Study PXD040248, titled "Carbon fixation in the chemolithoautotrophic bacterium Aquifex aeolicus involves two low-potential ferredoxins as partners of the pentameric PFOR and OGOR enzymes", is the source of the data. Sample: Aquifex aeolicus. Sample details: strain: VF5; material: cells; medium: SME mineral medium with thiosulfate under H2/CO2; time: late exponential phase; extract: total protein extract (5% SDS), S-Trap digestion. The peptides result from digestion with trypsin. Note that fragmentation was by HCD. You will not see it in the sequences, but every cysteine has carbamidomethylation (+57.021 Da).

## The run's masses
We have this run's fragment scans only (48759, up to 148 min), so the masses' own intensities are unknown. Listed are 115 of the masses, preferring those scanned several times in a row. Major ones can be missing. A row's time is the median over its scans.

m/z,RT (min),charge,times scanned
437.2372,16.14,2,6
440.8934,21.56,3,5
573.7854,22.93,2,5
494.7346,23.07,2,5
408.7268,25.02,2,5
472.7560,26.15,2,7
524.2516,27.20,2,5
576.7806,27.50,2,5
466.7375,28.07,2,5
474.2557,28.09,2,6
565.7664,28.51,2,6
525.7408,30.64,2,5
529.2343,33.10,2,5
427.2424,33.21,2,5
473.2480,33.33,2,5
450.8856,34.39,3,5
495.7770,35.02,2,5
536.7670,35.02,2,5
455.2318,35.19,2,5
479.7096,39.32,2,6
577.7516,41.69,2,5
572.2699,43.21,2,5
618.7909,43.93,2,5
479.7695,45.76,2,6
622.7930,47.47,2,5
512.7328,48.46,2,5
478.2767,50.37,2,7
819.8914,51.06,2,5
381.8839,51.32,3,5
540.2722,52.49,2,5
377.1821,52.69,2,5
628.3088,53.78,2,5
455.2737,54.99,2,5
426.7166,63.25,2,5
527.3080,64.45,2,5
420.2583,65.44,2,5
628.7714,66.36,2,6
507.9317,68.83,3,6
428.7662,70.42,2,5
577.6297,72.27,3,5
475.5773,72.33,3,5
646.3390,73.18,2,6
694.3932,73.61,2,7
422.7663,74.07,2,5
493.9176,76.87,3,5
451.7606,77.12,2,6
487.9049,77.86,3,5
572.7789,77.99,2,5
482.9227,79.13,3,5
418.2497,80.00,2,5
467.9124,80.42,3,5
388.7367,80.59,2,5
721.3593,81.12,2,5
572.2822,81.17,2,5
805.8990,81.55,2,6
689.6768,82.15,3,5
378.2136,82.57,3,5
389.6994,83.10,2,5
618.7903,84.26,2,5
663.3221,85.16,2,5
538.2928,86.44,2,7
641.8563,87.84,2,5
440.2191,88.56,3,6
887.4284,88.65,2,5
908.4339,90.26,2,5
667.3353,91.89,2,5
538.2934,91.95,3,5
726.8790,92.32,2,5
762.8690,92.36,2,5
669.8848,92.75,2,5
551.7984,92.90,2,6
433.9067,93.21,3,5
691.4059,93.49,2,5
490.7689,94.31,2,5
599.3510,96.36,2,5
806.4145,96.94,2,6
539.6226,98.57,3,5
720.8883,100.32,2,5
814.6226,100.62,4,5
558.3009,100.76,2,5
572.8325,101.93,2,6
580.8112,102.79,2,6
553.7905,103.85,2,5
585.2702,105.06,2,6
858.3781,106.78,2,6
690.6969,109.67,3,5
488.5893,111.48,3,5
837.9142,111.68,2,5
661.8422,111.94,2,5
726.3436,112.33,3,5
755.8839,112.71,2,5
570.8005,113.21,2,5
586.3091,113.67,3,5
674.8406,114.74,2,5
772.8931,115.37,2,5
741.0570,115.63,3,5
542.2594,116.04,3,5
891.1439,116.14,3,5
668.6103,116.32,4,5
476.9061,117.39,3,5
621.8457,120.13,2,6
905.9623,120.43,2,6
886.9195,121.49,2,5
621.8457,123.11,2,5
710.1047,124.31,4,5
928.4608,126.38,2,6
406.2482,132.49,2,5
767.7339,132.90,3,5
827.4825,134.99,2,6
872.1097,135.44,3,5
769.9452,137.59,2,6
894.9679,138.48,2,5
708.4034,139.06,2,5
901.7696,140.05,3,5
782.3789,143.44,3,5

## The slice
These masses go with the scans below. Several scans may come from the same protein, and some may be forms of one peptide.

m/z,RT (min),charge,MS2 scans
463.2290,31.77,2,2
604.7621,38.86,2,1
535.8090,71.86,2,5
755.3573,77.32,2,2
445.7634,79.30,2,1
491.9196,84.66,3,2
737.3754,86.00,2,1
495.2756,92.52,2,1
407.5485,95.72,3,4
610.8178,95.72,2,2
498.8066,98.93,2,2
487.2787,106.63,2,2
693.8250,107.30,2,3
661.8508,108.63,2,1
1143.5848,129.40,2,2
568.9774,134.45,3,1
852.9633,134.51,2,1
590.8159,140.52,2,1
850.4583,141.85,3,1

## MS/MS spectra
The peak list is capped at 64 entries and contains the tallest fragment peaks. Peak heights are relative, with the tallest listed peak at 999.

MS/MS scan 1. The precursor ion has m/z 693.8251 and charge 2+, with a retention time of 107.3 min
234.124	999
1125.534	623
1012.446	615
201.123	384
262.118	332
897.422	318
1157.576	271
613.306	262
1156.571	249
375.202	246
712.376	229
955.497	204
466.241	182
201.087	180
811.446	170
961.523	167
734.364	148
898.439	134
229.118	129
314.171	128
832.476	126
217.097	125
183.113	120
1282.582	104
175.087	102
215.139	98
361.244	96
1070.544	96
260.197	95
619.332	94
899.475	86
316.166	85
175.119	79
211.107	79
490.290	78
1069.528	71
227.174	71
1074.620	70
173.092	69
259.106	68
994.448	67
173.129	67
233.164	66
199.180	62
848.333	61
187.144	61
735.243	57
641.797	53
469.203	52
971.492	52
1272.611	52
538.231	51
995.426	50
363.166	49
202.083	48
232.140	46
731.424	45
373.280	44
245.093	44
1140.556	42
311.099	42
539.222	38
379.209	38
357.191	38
What each peak is:
- 260.197: y_2 +IK
- 361.244: y_3 +T
- 490.290: y_4 +E
- 619.332: y_5 +E
- 734.364: y_6 +D
- 897.422: y_7 +Y
- 1012.446: y_8 +D
- 1125.534: y_9 +L
- 1272.611: y_10 +F
- 262.118: b_2 +NF
- 375.202: b_3 +L
- 994.448: y_8-18
- 995.426: y_8-17
- 245.093: b_2-17
- 357.191: b_3-18
- 234.124: a_2
- 187.144: int TI-28
- 215.139: int TI
Suggested sequence: NFLDYDEETIK
Match probability: 99%
From: Transcriptional regulator (TetR/AcrR family) (acrR2, O67927)
Probable second peptide in the scan: EVSNGSVVFSFGR/2 at m/z 692.84, with y_1 175.119, b_2 229.118, y_2 232.140, y_3 379.209, y_4 466.241, y_6 712.376, y_7 811.446, y_9 955.497, y_11 1156.571

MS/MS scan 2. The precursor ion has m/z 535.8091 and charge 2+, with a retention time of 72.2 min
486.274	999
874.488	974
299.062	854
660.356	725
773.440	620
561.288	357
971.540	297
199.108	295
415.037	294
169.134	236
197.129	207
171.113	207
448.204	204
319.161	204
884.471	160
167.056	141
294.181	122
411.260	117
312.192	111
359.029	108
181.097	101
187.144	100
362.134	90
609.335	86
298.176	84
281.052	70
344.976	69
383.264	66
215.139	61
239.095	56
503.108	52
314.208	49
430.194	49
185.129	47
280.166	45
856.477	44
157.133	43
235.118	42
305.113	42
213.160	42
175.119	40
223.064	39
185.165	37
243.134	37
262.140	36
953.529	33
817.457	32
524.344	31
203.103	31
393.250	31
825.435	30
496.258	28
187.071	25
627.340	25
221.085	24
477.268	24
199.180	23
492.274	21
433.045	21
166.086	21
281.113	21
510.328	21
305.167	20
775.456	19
What each peak is:
- 262.140: y_2 +DK
- 319.161: y_3 +G
- 448.204: y_4 +E
- 561.288: y_5 +I
- 660.356: y_6 +V
- 773.440: y_7 +I
- 874.488: y_8 +T
- 971.540: y_9 +P
- 486.274: y_9^2+
- 197.129: b_2 +VP
- 298.176: b_3 +T
- 411.260: b_4 +I
- 510.328: b_5 +V
- 430.194: y_4-18
- 856.477: y_8-18
- 953.529: y_9-18
- 477.268: y_9-18^2+
- 280.166: b_3-18
- 393.250: b_4-18
- 169.134: a_2
- 383.264: a_4
- 171.113: int PT-28
- 181.097: int PT-18
- 185.165: int IV-28
- 187.071: int EG
- 187.144: int TI-28
- 199.108: int PT
- 213.160: int IV
- 215.139: int TI
- 243.134: int IE
- 294.181: int PTI-18
- 312.192: int PTI
- 314.208: int TIV
- 524.344: int PTIVI
Suggested sequence: VPTIVIEGDK
Match probability: 99%
From: Glutaredoxin-like protein (gua, O66753)

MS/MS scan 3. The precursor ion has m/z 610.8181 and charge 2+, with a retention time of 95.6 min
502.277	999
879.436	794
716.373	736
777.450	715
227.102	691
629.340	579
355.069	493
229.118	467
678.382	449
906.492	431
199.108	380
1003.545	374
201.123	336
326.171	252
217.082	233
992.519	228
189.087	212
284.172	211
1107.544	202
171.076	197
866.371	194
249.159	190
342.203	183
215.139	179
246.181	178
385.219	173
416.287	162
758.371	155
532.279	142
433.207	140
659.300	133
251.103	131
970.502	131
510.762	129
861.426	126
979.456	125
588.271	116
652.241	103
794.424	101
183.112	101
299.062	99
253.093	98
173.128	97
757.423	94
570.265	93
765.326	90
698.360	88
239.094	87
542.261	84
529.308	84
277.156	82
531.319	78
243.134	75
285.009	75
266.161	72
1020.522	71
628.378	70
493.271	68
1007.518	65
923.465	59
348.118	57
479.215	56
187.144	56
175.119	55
What each peak is:
- 284.172: y_2 +HK
- 385.219: y_3 +T
- 629.340: y_5 +PF
- 716.373: y_6 +S
- 879.436: y_7 +Y
- 992.519: y_8 +I
- 1107.544: y_9 +D
- 229.118: b_2 +LD
- 342.203: b_3 +I
- 266.161: y_2-18
- 698.360: y_6-18
- 861.426: y_7-18
- 201.123: a_2
- 433.207: int SPFT
- 479.215: int DIYS
Suggested sequence: LDIYSPFTHK
Match probability: 99%
From: Glutaredoxin-like protein (gua, O66753)
Probable second peptide in the scan: TDPEVFDAVVK/2 at m/z 610.31, with b_2 217.082, y_2 246.181, y_4 416.287, y_6 678.382, y_7 777.450, y_8 906.492, y_9 1003.545

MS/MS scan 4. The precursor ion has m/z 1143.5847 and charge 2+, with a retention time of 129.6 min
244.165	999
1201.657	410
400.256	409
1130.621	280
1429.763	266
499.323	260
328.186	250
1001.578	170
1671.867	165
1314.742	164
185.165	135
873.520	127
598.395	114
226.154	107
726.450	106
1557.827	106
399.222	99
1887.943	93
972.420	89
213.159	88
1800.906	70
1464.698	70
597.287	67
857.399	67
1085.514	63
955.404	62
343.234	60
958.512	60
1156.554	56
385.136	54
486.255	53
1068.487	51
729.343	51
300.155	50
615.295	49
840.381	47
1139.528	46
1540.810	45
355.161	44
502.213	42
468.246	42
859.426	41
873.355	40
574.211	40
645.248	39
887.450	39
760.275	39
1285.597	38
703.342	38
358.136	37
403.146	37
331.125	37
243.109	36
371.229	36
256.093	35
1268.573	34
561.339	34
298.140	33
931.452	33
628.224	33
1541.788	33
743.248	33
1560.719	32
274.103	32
What each peak is:
- 244.165: y_2 +PK
- 343.234: y_3 +V
- 400.256: y_4 +G
- 499.323: y_5 +V
- 598.395: y_6 +V
- 726.450: y_7 +Q
- 873.520: y_8 +F
- 1001.578: y_9 +Q
- 1130.621: y_10 +E
- 1201.657: y_11 +A
- 1314.742: y_12 +L
- 1429.763: y_13 +D
- 1557.827: y_14 +Q
- 1671.867: y_15 +N
- 1800.906: y_16 +E
- 1887.943: y_17 +S
- 213.159: b_2 +VI
- 328.186: b_3 +D
- 399.222: b_4 +A
- 486.255: b_5 +S
- 615.295: b_6 +E
- 729.343: b_7 +N
- 857.399: b_8 +Q
- 972.420: b_9 +D
- 1085.514: b_10 +L
- 1156.554: b_11 +A
- 1285.597: b_12 +E
- 1560.719: b_14 +QF
- 226.154: y_2-18
- 1540.810: y_14-17
- 468.246: b_5-18
- 597.287: b_6-18
- 840.381: b_8-17
- 955.404: b_9-17
- 1068.487: b_10-17
- 1139.528: b_11-17
- 1268.573: b_12-17
- 185.165: a_2
- 371.229: a_4
- 243.109: int NQ
- 256.093: int DAS-18
- 274.103: int DAS
- 300.155: int IDA
- 331.125: int SEN
- 358.136: int NQD
- 403.146: int DASE
Suggested sequence: VIDASENQDLAEQFQVVGVPK
Match probability: 99%
From: Glutaredoxin-like protein (gua, O66753)

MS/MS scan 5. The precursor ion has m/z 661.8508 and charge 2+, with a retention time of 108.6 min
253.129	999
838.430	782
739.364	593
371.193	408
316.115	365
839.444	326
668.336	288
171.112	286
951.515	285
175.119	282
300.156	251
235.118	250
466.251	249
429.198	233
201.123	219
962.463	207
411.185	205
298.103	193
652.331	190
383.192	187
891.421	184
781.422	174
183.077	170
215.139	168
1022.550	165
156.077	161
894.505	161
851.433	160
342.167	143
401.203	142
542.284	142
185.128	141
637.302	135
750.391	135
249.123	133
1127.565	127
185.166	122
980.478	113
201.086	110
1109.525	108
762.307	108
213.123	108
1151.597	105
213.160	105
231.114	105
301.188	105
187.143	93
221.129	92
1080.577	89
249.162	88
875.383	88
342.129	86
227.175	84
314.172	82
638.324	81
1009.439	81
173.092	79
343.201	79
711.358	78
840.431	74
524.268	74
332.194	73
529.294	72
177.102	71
What each peak is:
- 175.119: y_1 +R
- 466.251: y_4 +PGH
- 652.331: y_5 +W
- 739.364: y_6 +S
- 838.430: y_7 +V
- 951.515: y_8 +I
- 1022.550: y_9 +A
- 1151.597: y_10 +E
- 171.112: b_2 +GL
- 300.156: b_3 +E
- 371.193: b_4 +A
- 314.172: int LEA
Suggested sequence: GLEAIVSWPGHR with an M+1 precursor
Match probability: 90%
From: Ferredoxin oxidoreductase alpha subunit (forA2, O67229)

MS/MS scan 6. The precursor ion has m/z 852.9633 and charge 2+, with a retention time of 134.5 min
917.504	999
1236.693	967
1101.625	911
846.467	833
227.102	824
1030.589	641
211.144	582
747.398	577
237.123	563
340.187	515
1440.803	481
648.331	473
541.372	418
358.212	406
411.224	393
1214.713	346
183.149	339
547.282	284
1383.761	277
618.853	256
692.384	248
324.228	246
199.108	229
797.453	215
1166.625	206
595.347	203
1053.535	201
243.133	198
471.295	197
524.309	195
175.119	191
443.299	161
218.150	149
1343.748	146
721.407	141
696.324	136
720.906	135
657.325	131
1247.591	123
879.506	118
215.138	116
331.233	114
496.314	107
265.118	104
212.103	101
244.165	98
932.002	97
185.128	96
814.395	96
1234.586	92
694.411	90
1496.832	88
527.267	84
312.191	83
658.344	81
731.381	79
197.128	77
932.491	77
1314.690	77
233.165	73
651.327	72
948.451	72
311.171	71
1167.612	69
What each peak is:
- 175.119: y_1 +R
- 547.282: y_5
- 648.331: y_6 +T
- 747.398: y_7 +V
- 846.467: y_8 +V
- 917.504: y_9 +A
- 1030.589: y_10 +L
- 1101.625: y_11 +A
- 1214.713: y_12 +I
- 1343.748: y_13 +E
- 1440.803: y_14 +P
- 720.906: y_14^2+
- 265.118: b_2 +TY
- 657.325: b_6-18
- 1383.761: b_14-18
- 237.123: a_2
- 185.128: int IA
- 199.108: int PE-28
- 215.138: int EI-28
- 227.102: int PE
- 243.133: int EI
- 340.187: int PEI
- 411.224: int PEIA
- 524.309: int PEIAL
- 595.347: int PEIALA
- 721.407: y_14^2+ isotope
Suggested sequence: TYPEIALAVVTGSVER
Match probability: 99%
From: Transcriptional regulator (TetR/AcrR family) (acrR2, O67927)

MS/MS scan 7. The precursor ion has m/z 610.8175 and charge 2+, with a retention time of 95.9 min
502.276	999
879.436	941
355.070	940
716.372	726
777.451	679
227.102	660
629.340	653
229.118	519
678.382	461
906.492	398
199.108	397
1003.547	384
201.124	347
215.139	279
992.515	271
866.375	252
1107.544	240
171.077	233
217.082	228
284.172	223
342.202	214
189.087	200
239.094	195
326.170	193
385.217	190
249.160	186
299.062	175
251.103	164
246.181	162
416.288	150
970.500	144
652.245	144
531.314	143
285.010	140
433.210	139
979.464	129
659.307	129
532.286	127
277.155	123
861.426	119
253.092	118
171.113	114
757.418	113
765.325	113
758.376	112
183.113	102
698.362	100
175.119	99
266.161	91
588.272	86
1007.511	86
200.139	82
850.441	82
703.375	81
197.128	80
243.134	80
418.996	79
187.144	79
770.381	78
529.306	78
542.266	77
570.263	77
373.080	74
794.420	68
Same precursor as scan 3 and at about the same time. Recurring here: scan 3's b_3, y_2, y_3, y_5, y_6, y_7, y_8 and y_9.
What each peak is:
- 284.172: y_2 +HK
- 385.217: y_3 +T
- 532.286: y_4 +F
- 629.340: y_5 +P
- 716.372: y_6 +S
- 879.436: y_7 +Y
- 992.515: y_8 +I
- 1107.544: y_9 +D
- 229.118: b_2 +LD
- 342.202: b_3 +I
- 266.161: y_2-18
- 698.362: y_6-18
- 861.426: y_7-18
- 201.124: a_2
- 433.210: int SPFT
Suggested sequence: LDIYSPFTHK
Match probability: 99%
From: Glutaredoxin-like protein (gua, O66753)

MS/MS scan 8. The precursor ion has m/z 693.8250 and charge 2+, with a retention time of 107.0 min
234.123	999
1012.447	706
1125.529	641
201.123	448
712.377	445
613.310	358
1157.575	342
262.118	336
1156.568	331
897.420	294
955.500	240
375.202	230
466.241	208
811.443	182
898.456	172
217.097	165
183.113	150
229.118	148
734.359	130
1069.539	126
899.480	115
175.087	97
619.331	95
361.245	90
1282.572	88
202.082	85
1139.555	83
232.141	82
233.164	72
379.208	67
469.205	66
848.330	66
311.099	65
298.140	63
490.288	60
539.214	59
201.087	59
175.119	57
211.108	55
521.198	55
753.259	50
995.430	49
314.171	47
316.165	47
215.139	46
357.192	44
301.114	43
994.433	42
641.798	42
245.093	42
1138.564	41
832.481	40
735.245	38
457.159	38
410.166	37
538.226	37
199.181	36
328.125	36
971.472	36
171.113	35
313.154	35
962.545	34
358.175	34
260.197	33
Same precursor as scan 1 and at about the same time. The peaks in common include that scan's y_2, y_3, y_4, y_5, y_6, y_7, y_8 and y_9.
What each peak is:
- 260.197: y_2 +IK
- 361.245: y_3 +T
- 490.288: y_4 +E
- 619.331: y_5 +E
- 734.359: y_6 +D
- 897.420: y_7 +Y
- 1012.447: y_8 +D
- 1125.529: y_9 +L
- 262.118: b_2 +NF
- 375.202: b_3 +L
- 994.433: y_8-18
- 995.430: y_8-17
- 245.093: b_2-17
- 357.192: b_3-18
- 358.175: b_3-17
- 234.123: a_2
- 215.139: int TI
Suggested sequence: NFLDYDEETIK
Match probability: 99%
From: Transcriptional regulator (TetR/AcrR family) (acrR2, O67927)
Probable second peptide in the scan: EVSNGSVVFSFGR/2 at m/z 692.84, with y_1 175.119, b_2 229.118, y_2 232.141, y_3 379.208, y_4 466.241, y_5 613.310, y_6 712.377, y_7 811.443, y_9 955.500, y_10 1069.539, y_11 1156.568

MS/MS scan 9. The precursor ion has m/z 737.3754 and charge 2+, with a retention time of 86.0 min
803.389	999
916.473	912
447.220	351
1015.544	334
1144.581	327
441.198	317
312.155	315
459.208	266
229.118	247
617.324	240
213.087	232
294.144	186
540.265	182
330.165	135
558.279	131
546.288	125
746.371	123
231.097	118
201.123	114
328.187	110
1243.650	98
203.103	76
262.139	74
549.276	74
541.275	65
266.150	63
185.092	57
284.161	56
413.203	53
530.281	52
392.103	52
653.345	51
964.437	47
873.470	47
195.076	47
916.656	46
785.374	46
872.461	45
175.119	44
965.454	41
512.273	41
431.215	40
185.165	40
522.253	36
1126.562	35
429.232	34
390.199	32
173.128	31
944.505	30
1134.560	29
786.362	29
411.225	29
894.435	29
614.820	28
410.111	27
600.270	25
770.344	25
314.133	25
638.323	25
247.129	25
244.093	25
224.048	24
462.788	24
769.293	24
What each peak is:
- 262.139: y_2 +DK
- 390.199: y_3 +Q
- 447.220: y_4 +G
- 546.288: y_5 +V
- 617.324: y_6 +A
- 746.371: y_7 +E
- 803.389: y_8 +G
- 916.473: y_9 +I
- 1015.544: y_10 +V
- 1144.581: y_11 +E
- 1243.650: y_12 +V
- 231.097: b_2 +ET
- 330.165: b_3 +V
- 459.208: b_4 +E
- 558.279: b_5 +V
- 785.374: y_8-18
- 786.362: y_8-17
- 1126.562: y_11-18
- 213.087: b_2-18
- 312.155: b_3-18
- 441.198: b_4-18
- 540.265: b_5-18
- 653.345: b_6-18
- 203.103: a_2
- 431.215: a_4
- 530.281: a_5
- 173.128: int TV-28
- 201.123: int TV
- 229.118: int VE
- 244.093: int QD
- 328.187: int VEV
- 429.232: int TVEV
Suggested sequence: ETVEVIGEAVGQDK
Match probability: 99%
From: Glutaredoxin-like protein (gua, O66753)

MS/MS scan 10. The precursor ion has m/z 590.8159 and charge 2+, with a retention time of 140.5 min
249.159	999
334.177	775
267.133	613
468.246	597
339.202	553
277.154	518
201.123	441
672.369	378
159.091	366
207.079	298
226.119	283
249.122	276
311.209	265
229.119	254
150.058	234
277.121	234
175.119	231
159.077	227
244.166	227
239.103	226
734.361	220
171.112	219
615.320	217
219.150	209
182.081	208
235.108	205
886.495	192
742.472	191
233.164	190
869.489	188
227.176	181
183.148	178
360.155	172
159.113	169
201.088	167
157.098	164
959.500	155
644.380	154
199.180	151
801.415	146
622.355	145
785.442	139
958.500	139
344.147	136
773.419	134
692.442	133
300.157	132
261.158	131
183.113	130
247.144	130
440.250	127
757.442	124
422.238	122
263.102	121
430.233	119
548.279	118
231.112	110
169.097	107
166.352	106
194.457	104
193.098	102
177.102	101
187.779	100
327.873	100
What each peak is:
- 267.133: y_2 +FT
- 734.361: y_7
- 277.154: b_2 +YI
- 334.177: b_3 +G
- 672.369: b_7
- 785.442: b_8 +L
- 249.122: y_2-18
- 548.279: y_5-18
- 249.159: a_2
- 226.119: int PAG
- 300.157: int GLE
- 339.202: int GLPA
- 468.246: int PAGLE
Suggested sequence: YIGLPAGLEFT
Match probability: 99%
From: Glutaredoxin-like protein (gua, O66753)

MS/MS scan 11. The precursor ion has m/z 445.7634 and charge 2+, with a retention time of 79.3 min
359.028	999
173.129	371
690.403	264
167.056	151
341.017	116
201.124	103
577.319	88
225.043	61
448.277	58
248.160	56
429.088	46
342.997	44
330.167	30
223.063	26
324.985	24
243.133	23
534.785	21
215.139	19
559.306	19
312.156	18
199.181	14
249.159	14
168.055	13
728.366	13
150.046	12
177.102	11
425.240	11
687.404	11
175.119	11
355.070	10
What each peak is:
- 248.160: y_2 +TK
- 448.277: y_4 +SI
- 577.319: y_5 +E
- 690.403: y_6 +L
- 201.124: b_2 +SL
- 559.306: y_5-18
- 425.240: b_4-18
- 173.129: a_2
- 312.156: int LES-18
- 330.167: int LES
Suggested sequence: SLLESITK
Match probability: 99%
From: Transcriptional regulator (TetR/AcrR family) (acrR2, O67927)

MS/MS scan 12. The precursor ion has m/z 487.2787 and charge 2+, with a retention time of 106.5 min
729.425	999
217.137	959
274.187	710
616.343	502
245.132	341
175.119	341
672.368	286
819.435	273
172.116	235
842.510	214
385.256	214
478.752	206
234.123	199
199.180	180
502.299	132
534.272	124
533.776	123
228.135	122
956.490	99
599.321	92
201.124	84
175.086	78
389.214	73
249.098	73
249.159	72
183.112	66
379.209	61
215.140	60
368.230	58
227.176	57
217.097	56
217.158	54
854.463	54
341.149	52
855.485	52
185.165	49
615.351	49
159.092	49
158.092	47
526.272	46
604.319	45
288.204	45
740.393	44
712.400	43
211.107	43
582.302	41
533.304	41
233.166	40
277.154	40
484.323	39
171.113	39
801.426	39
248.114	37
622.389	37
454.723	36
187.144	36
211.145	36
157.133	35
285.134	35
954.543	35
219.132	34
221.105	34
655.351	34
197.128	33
What each peak is:
- 175.119: y_1 +R
- 274.187: y_2 +V
- 389.214: y_3 +D
- 502.299: y_4 +L
- 616.343: y_5 +N
- 729.425: y_6 +L
- 842.510: y_7 +L
- 245.132: b_2 +ML
- 158.092: y_1-17
- 599.321: y_5-17
- 712.400: y_6-17
- 217.137: a_2
- 199.180: int LL-28
- 227.176: int LL
- 228.135: int LN
Suggested sequence: MLLNLDVR
Match probability: 99%
From: Glutaredoxin-like protein (gua, O66753)
Probable second peptide in the scan: NFLQHFGETPLR/3 at m/z 486.92, with y_2 288.204, y_3 385.256, y_6 672.368, y_7 819.435, y_8 956.490

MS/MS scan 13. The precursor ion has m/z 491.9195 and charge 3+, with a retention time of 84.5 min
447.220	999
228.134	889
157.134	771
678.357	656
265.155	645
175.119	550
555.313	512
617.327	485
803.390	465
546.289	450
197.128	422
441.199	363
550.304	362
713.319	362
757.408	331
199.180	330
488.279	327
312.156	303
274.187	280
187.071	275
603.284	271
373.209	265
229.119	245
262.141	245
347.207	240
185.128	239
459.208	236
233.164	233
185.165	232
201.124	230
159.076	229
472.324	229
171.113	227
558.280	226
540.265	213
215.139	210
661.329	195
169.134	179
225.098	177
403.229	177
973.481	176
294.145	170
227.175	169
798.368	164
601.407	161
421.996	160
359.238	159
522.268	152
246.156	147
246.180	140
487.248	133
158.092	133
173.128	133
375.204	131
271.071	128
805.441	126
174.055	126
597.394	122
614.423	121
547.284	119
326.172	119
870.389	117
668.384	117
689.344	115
The same neutral mass as scan 9, at another charge, but 2 min earlier. Recurring here: scan 9's b_4, b_5, y_2, y_4, y_5, y_6 and y_8.
What each peak is:
- 262.141: y_2 +DK
- 447.220: y_4 +GQ
- 546.289: y_5 +V
- 617.327: y_6 +A
- 803.390: y_8 +GE
- 459.208: b_4
- 558.280: b_5 +V
- 312.156: b_3-18
- 441.199: b_4-18
- 540.265: b_5-18
- 228.134: int AVG
Suggested sequence: ETVEVIGEAVGQDK
Match probability: 99%
From: Glutaredoxin-like protein (gua, O66753)

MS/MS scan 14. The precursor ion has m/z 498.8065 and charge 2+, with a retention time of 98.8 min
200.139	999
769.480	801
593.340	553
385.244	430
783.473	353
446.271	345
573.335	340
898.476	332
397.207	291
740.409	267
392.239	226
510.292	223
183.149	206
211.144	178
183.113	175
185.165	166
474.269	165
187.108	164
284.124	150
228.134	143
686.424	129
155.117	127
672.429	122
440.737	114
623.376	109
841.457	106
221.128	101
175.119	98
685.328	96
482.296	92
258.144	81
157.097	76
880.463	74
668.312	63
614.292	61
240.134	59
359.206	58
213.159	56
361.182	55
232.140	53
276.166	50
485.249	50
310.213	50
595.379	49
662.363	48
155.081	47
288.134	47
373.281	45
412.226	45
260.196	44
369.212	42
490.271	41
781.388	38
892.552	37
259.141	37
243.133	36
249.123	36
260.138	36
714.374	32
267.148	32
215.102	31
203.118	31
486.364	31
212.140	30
What each peak is:
- 260.196: y_2 +LK
- 373.281: y_3 +I
- 486.364: y_4 +L
- 672.429: y_6 +GE
- 769.480: y_7 +P
- 385.244: y_7^2+
- 228.134: b_2 +NL
- 200.139: a_2
- 284.124: int PGE
- 397.207: int LPGE
- 510.292: int PGELI
- 623.376: int PGELIL
Suggested sequence: NLPGELILK
Match probability: 99%
From: Transcriptional regulator (TetR/AcrR family) (acrR2, O67927)

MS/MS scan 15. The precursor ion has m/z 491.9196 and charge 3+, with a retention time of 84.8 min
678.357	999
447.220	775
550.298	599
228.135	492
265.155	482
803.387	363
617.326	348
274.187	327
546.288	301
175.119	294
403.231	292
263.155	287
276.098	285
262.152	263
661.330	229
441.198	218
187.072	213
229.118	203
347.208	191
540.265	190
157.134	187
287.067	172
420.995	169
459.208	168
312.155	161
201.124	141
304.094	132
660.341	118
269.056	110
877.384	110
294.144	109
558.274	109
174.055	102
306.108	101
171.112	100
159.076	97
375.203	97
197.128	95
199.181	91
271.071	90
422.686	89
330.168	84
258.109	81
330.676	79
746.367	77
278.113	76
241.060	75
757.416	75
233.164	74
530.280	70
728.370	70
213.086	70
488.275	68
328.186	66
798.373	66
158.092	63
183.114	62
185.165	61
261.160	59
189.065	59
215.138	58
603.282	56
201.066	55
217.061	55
Same precursor as scan 13 and at about the same time. The peaks in common include scan 13's b_4, b_5, y_4, y_5, y_6 and y_8.
What each peak is:
- 447.220: y_4
- 546.288: y_5 +V
- 617.326: y_6 +A
- 746.367: y_7 +E
- 803.387: y_8 +G
- 330.168: b_3 +ETV
- 459.208: b_4 +E
- 558.274: b_5 +V
- 213.086: b_2-18
- 312.155: b_3-18
- 441.198: b_4-18
- 540.265: b_5-18
- 530.280: a_5
- 228.135: int AVG
- 258.109: int GEA
- 328.186: int VEV
Suggested sequence: ETVEVIGEAVGQDK
Match probability: 99%
From: Glutaredoxin-like protein (gua, O66753)

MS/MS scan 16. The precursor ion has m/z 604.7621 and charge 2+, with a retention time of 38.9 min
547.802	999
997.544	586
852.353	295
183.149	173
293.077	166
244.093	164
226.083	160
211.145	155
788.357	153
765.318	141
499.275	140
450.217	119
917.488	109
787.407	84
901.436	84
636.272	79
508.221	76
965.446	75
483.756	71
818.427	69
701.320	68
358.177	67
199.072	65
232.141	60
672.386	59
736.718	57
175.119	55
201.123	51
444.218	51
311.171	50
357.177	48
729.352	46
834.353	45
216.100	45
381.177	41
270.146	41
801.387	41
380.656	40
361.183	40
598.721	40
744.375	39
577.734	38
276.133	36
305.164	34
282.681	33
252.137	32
What each peak is: no assignments
Suggested sequence: no confident match

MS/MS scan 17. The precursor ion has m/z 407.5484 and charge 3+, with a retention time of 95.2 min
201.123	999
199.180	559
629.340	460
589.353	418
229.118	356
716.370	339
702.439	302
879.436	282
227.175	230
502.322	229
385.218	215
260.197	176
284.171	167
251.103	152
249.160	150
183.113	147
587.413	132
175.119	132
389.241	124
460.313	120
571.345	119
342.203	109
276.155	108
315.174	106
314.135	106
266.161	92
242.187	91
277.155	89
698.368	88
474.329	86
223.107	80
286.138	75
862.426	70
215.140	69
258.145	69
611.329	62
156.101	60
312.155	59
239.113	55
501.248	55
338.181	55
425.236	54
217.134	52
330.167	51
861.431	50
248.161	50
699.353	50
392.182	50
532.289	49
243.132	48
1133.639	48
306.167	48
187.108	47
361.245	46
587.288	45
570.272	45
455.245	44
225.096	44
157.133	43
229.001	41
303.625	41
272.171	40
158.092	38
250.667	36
Same neutral mass as scan 3, in a different charge state and at about the same time. The peaks in common include scan 3's b_2, b_3, y_2, y_3, y_5, y_6 and y_7.
What each peak is:
- 284.171: y_2 +HK
- 385.218: y_3 +T
- 532.289: y_4 +F
- 629.340: y_5 +P
- 315.174: y_5^2+
- 716.370: y_6 +S
- 879.436: y_7 +Y
- 229.118: b_2 +LD
- 342.203: b_3 +I
- 266.161: y_2-18
- 611.329: y_5-18
- 306.167: y_5-18^2+
- 698.368: y_6-18
- 861.431: y_7-18
- 201.123: a_2
- 223.107: int YS-28
- 239.113: int TH
- 249.160: int IY-28
- 251.103: int YS
- 277.155: int IY
- 392.182: int DIY
Suggested sequence: LDIYSPFTHK
Match probability: 99%
From: Glutaredoxin-like protein (gua, O66753)

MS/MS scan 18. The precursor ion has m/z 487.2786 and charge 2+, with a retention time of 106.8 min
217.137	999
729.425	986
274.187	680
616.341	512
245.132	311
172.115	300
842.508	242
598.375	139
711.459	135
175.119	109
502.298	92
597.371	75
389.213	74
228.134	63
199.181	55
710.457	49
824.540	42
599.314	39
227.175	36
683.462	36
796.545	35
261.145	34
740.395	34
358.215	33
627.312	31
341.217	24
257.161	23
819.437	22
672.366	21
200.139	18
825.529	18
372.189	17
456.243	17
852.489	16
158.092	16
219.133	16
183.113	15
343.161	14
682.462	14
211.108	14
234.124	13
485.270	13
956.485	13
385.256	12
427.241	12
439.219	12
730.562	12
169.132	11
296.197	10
Same precursor as scan 12 and at about the same time. Shared peaks include that scan's b_2, y_1, y_2, y_3, y_4, y_5, y_6 and y_7.
What each peak is:
- 175.119: y_1 +R
- 274.187: y_2 +V
- 389.213: y_3 +D
- 502.298: y_4 +L
- 616.341: y_5 +N
- 729.425: y_6 +L
- 842.508: y_7 +L
- 245.132: b_2 +ML
- 358.215: b_3 +L
- 158.092: y_1-17
- 257.161: y_2-17
- 372.189: y_3-17
- 485.270: y_4-17
- 599.314: y_5-17
- 217.137: a_2
- 199.181: int LL-28
- 200.139: int LN-28
- 227.175: int LL
- 228.134: int LN
- 341.217: int LLN
- 343.161: int NLD
- 456.243: int LNLD
Suggested sequence: MLLNLDVR
Match probability: 99%
From: Glutaredoxin-like protein (gua, O66753)

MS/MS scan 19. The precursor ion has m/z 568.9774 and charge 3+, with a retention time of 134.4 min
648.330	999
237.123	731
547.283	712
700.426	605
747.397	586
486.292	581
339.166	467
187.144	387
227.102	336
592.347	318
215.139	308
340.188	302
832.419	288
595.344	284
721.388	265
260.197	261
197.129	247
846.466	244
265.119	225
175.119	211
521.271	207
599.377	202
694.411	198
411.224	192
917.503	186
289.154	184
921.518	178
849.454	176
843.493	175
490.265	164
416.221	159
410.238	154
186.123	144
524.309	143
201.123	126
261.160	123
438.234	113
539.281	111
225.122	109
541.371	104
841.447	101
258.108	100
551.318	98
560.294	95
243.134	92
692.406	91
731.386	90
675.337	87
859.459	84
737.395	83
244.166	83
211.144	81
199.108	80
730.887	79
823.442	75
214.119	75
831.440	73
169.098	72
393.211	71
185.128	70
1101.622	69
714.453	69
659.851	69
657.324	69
The same neutral mass as scan 6, at another charge and at about the same time. The peaks in common include scan 6's b_2, y_1, y_5, y_6, y_7, y_8, y_9 and y_11.
What each peak is:
- 175.119: y_1 +R
- 490.265: y_4 +SVE
- 547.283: y_5 +G
- 648.330: y_6 +T
- 747.397: y_7 +V
- 846.466: y_8 +V
- 917.503: y_9 +A
- 1101.622: y_11 +AL
- 551.318: y_11^2+
- 265.119: b_2 +TY
- 675.337: b_6
- 859.459: b_8 +LA
- 657.324: b_6-18
- 841.447: b_8-18
- 237.123: a_2
- 340.188: int PEI
- 411.224: int PEIA
- 524.309: int PEIAL
- 595.344: int PEIALA
Suggested sequence: TYPEIALAVVTGSVER
Match probability: 99%
From: Transcriptional regulator (TetR/AcrR family) (acrR2, O67927)

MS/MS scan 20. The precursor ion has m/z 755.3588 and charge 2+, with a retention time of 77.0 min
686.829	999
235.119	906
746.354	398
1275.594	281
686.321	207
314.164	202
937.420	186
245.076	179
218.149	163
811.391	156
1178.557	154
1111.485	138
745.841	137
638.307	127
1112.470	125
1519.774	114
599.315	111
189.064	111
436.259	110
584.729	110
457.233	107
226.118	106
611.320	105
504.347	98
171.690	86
What each peak is: no assignments
Suggested sequence: not identified

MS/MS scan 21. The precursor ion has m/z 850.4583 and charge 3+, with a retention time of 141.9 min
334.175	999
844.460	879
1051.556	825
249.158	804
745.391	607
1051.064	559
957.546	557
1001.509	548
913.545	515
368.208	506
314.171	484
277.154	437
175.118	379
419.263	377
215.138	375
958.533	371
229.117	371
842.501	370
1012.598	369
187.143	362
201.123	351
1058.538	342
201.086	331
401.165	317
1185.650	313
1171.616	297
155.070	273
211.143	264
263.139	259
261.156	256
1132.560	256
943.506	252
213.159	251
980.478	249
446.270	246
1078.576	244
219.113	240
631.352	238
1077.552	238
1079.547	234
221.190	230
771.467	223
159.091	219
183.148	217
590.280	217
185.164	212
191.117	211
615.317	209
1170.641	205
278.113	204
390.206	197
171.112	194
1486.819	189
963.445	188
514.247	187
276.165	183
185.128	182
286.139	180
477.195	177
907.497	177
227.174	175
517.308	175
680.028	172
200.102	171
What each peak is:
- 175.118: y_1 +R
- 390.206: y_3 +SQ
- 943.506: y_8
- 1058.538: y_9 +N(+0.98)
- 1171.616: y_10 +I
- 277.154: b_2 +YI
- 334.175: b_3 +G
- 249.158: a_2
- 286.139: int IN(+0.98)G
Suggested sequence: YIGLPAGLEFTTLIN(+0.98)GIFHVSQR with an M+2 precursor
Match probability: 55%
From: Glutaredoxin-like protein (gua, O66753), if the peptide is right

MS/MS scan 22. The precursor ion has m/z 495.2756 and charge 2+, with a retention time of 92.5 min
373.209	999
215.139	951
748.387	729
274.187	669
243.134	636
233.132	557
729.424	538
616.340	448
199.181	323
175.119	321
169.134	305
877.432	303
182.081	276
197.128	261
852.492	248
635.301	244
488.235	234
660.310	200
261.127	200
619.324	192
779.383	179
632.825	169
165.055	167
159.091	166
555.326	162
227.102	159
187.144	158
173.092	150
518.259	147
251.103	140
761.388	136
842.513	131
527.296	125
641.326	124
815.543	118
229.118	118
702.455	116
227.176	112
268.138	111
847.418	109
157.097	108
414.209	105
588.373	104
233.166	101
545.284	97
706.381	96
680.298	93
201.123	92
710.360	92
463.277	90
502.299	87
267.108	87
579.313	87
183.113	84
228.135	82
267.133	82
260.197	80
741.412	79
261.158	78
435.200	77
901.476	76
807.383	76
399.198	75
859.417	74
Compared with scan 12, the neutral mass is about 15.99 Da heavier. Shared peaks include that scan's y_1, y_2, y_4, y_5, y_6 and y_7. Moved by the same mass: that scan's b_2 to 261.127.
What each peak is:
- 175.119: y_1 +R
- 274.187: y_2 +V
- 502.299: y_4 +LD
- 616.340: y_5 +N
- 729.424: y_6 +L
- 842.513: y_7 +L
- 261.127: b_2 +M(+15.99)L
- 197.128: b_2-64
- 233.132: a_2
- 463.277: precursor-64^2+
Suggested sequence: M(+15.99)LLNLDVR
Match probability: 99%
From: Glutaredoxin-like protein (gua, O66753)
Probable second peptide in the scan: LELFDPEK/2 at m/z 495.76, with b_2 243.134, y_3 373.209, y_4 488.235, y_5 635.301, y_6 748.387, y_7 877.432

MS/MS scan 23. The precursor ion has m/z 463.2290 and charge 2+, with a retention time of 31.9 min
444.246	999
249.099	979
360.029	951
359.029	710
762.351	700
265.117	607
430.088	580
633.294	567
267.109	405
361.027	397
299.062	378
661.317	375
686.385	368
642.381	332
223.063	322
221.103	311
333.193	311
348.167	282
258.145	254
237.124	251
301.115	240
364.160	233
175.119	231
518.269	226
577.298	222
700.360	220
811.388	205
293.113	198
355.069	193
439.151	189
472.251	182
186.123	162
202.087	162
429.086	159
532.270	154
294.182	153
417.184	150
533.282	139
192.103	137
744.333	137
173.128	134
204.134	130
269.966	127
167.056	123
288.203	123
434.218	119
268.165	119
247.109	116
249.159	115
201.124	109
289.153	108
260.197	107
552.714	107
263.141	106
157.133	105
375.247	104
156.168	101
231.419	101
What each peak is: no assignments
Suggested sequence: no confident match

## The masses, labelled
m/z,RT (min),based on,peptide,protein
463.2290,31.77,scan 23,unknown,-
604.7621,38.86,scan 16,unknown,-
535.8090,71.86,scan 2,VPTIVIEGDK,gua
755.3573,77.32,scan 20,unknown,-
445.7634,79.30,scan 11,SLLESITK,acrR2
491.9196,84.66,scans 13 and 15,ETVEVIGEAVGQDK,gua
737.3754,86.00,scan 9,ETVEVIGEAVGQDK,gua
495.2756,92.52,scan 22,M(+15.99)LLNLDVR,gua
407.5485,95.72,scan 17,LDIYSPFTHK,gua
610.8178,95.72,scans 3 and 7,LDIYSPFTHK,gua
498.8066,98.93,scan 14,NLPGELILK,acrR2
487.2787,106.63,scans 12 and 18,MLLNLDVR,gua
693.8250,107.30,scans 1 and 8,NFLDYDEETIK,acrR2
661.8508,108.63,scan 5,GLEAIVSWPGHR with an M+1 precursor,forA2
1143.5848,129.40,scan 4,VIDASENQDLAEQFQVVGVPK,gua
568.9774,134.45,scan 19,TYPEIALAVVTGSVER,acrR2
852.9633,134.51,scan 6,TYPEIALAVVTGSVER,acrR2
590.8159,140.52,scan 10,YIGLPAGLEFT,gua
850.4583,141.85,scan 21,YIGLPAGLEFTTLIN(+0.98)GIFHVSQR with an M+2 precursor (uncertain),"gua, if the peptide is right"

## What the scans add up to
- Scans 1, 6, 8, 11, 14 and 19: 4 peptides of Transcriptional regulator (TetR/AcrR family) (acrR2, O67927). These scans cover residues 63-70, 125-133, 146-161 and 169-179 of its 192 residues.
- Scans 2, 3, 4, 7, 9, 10, 12, 13, 15, 17, 18 and 22: 6 peptides of Glutaredoxin-like protein (gua, O66753). These scans cover residues 1-8, 46-59, 62-71, 82-91, 97-107 and 172-192 of its 229 residues. Scan 21 may belong here too.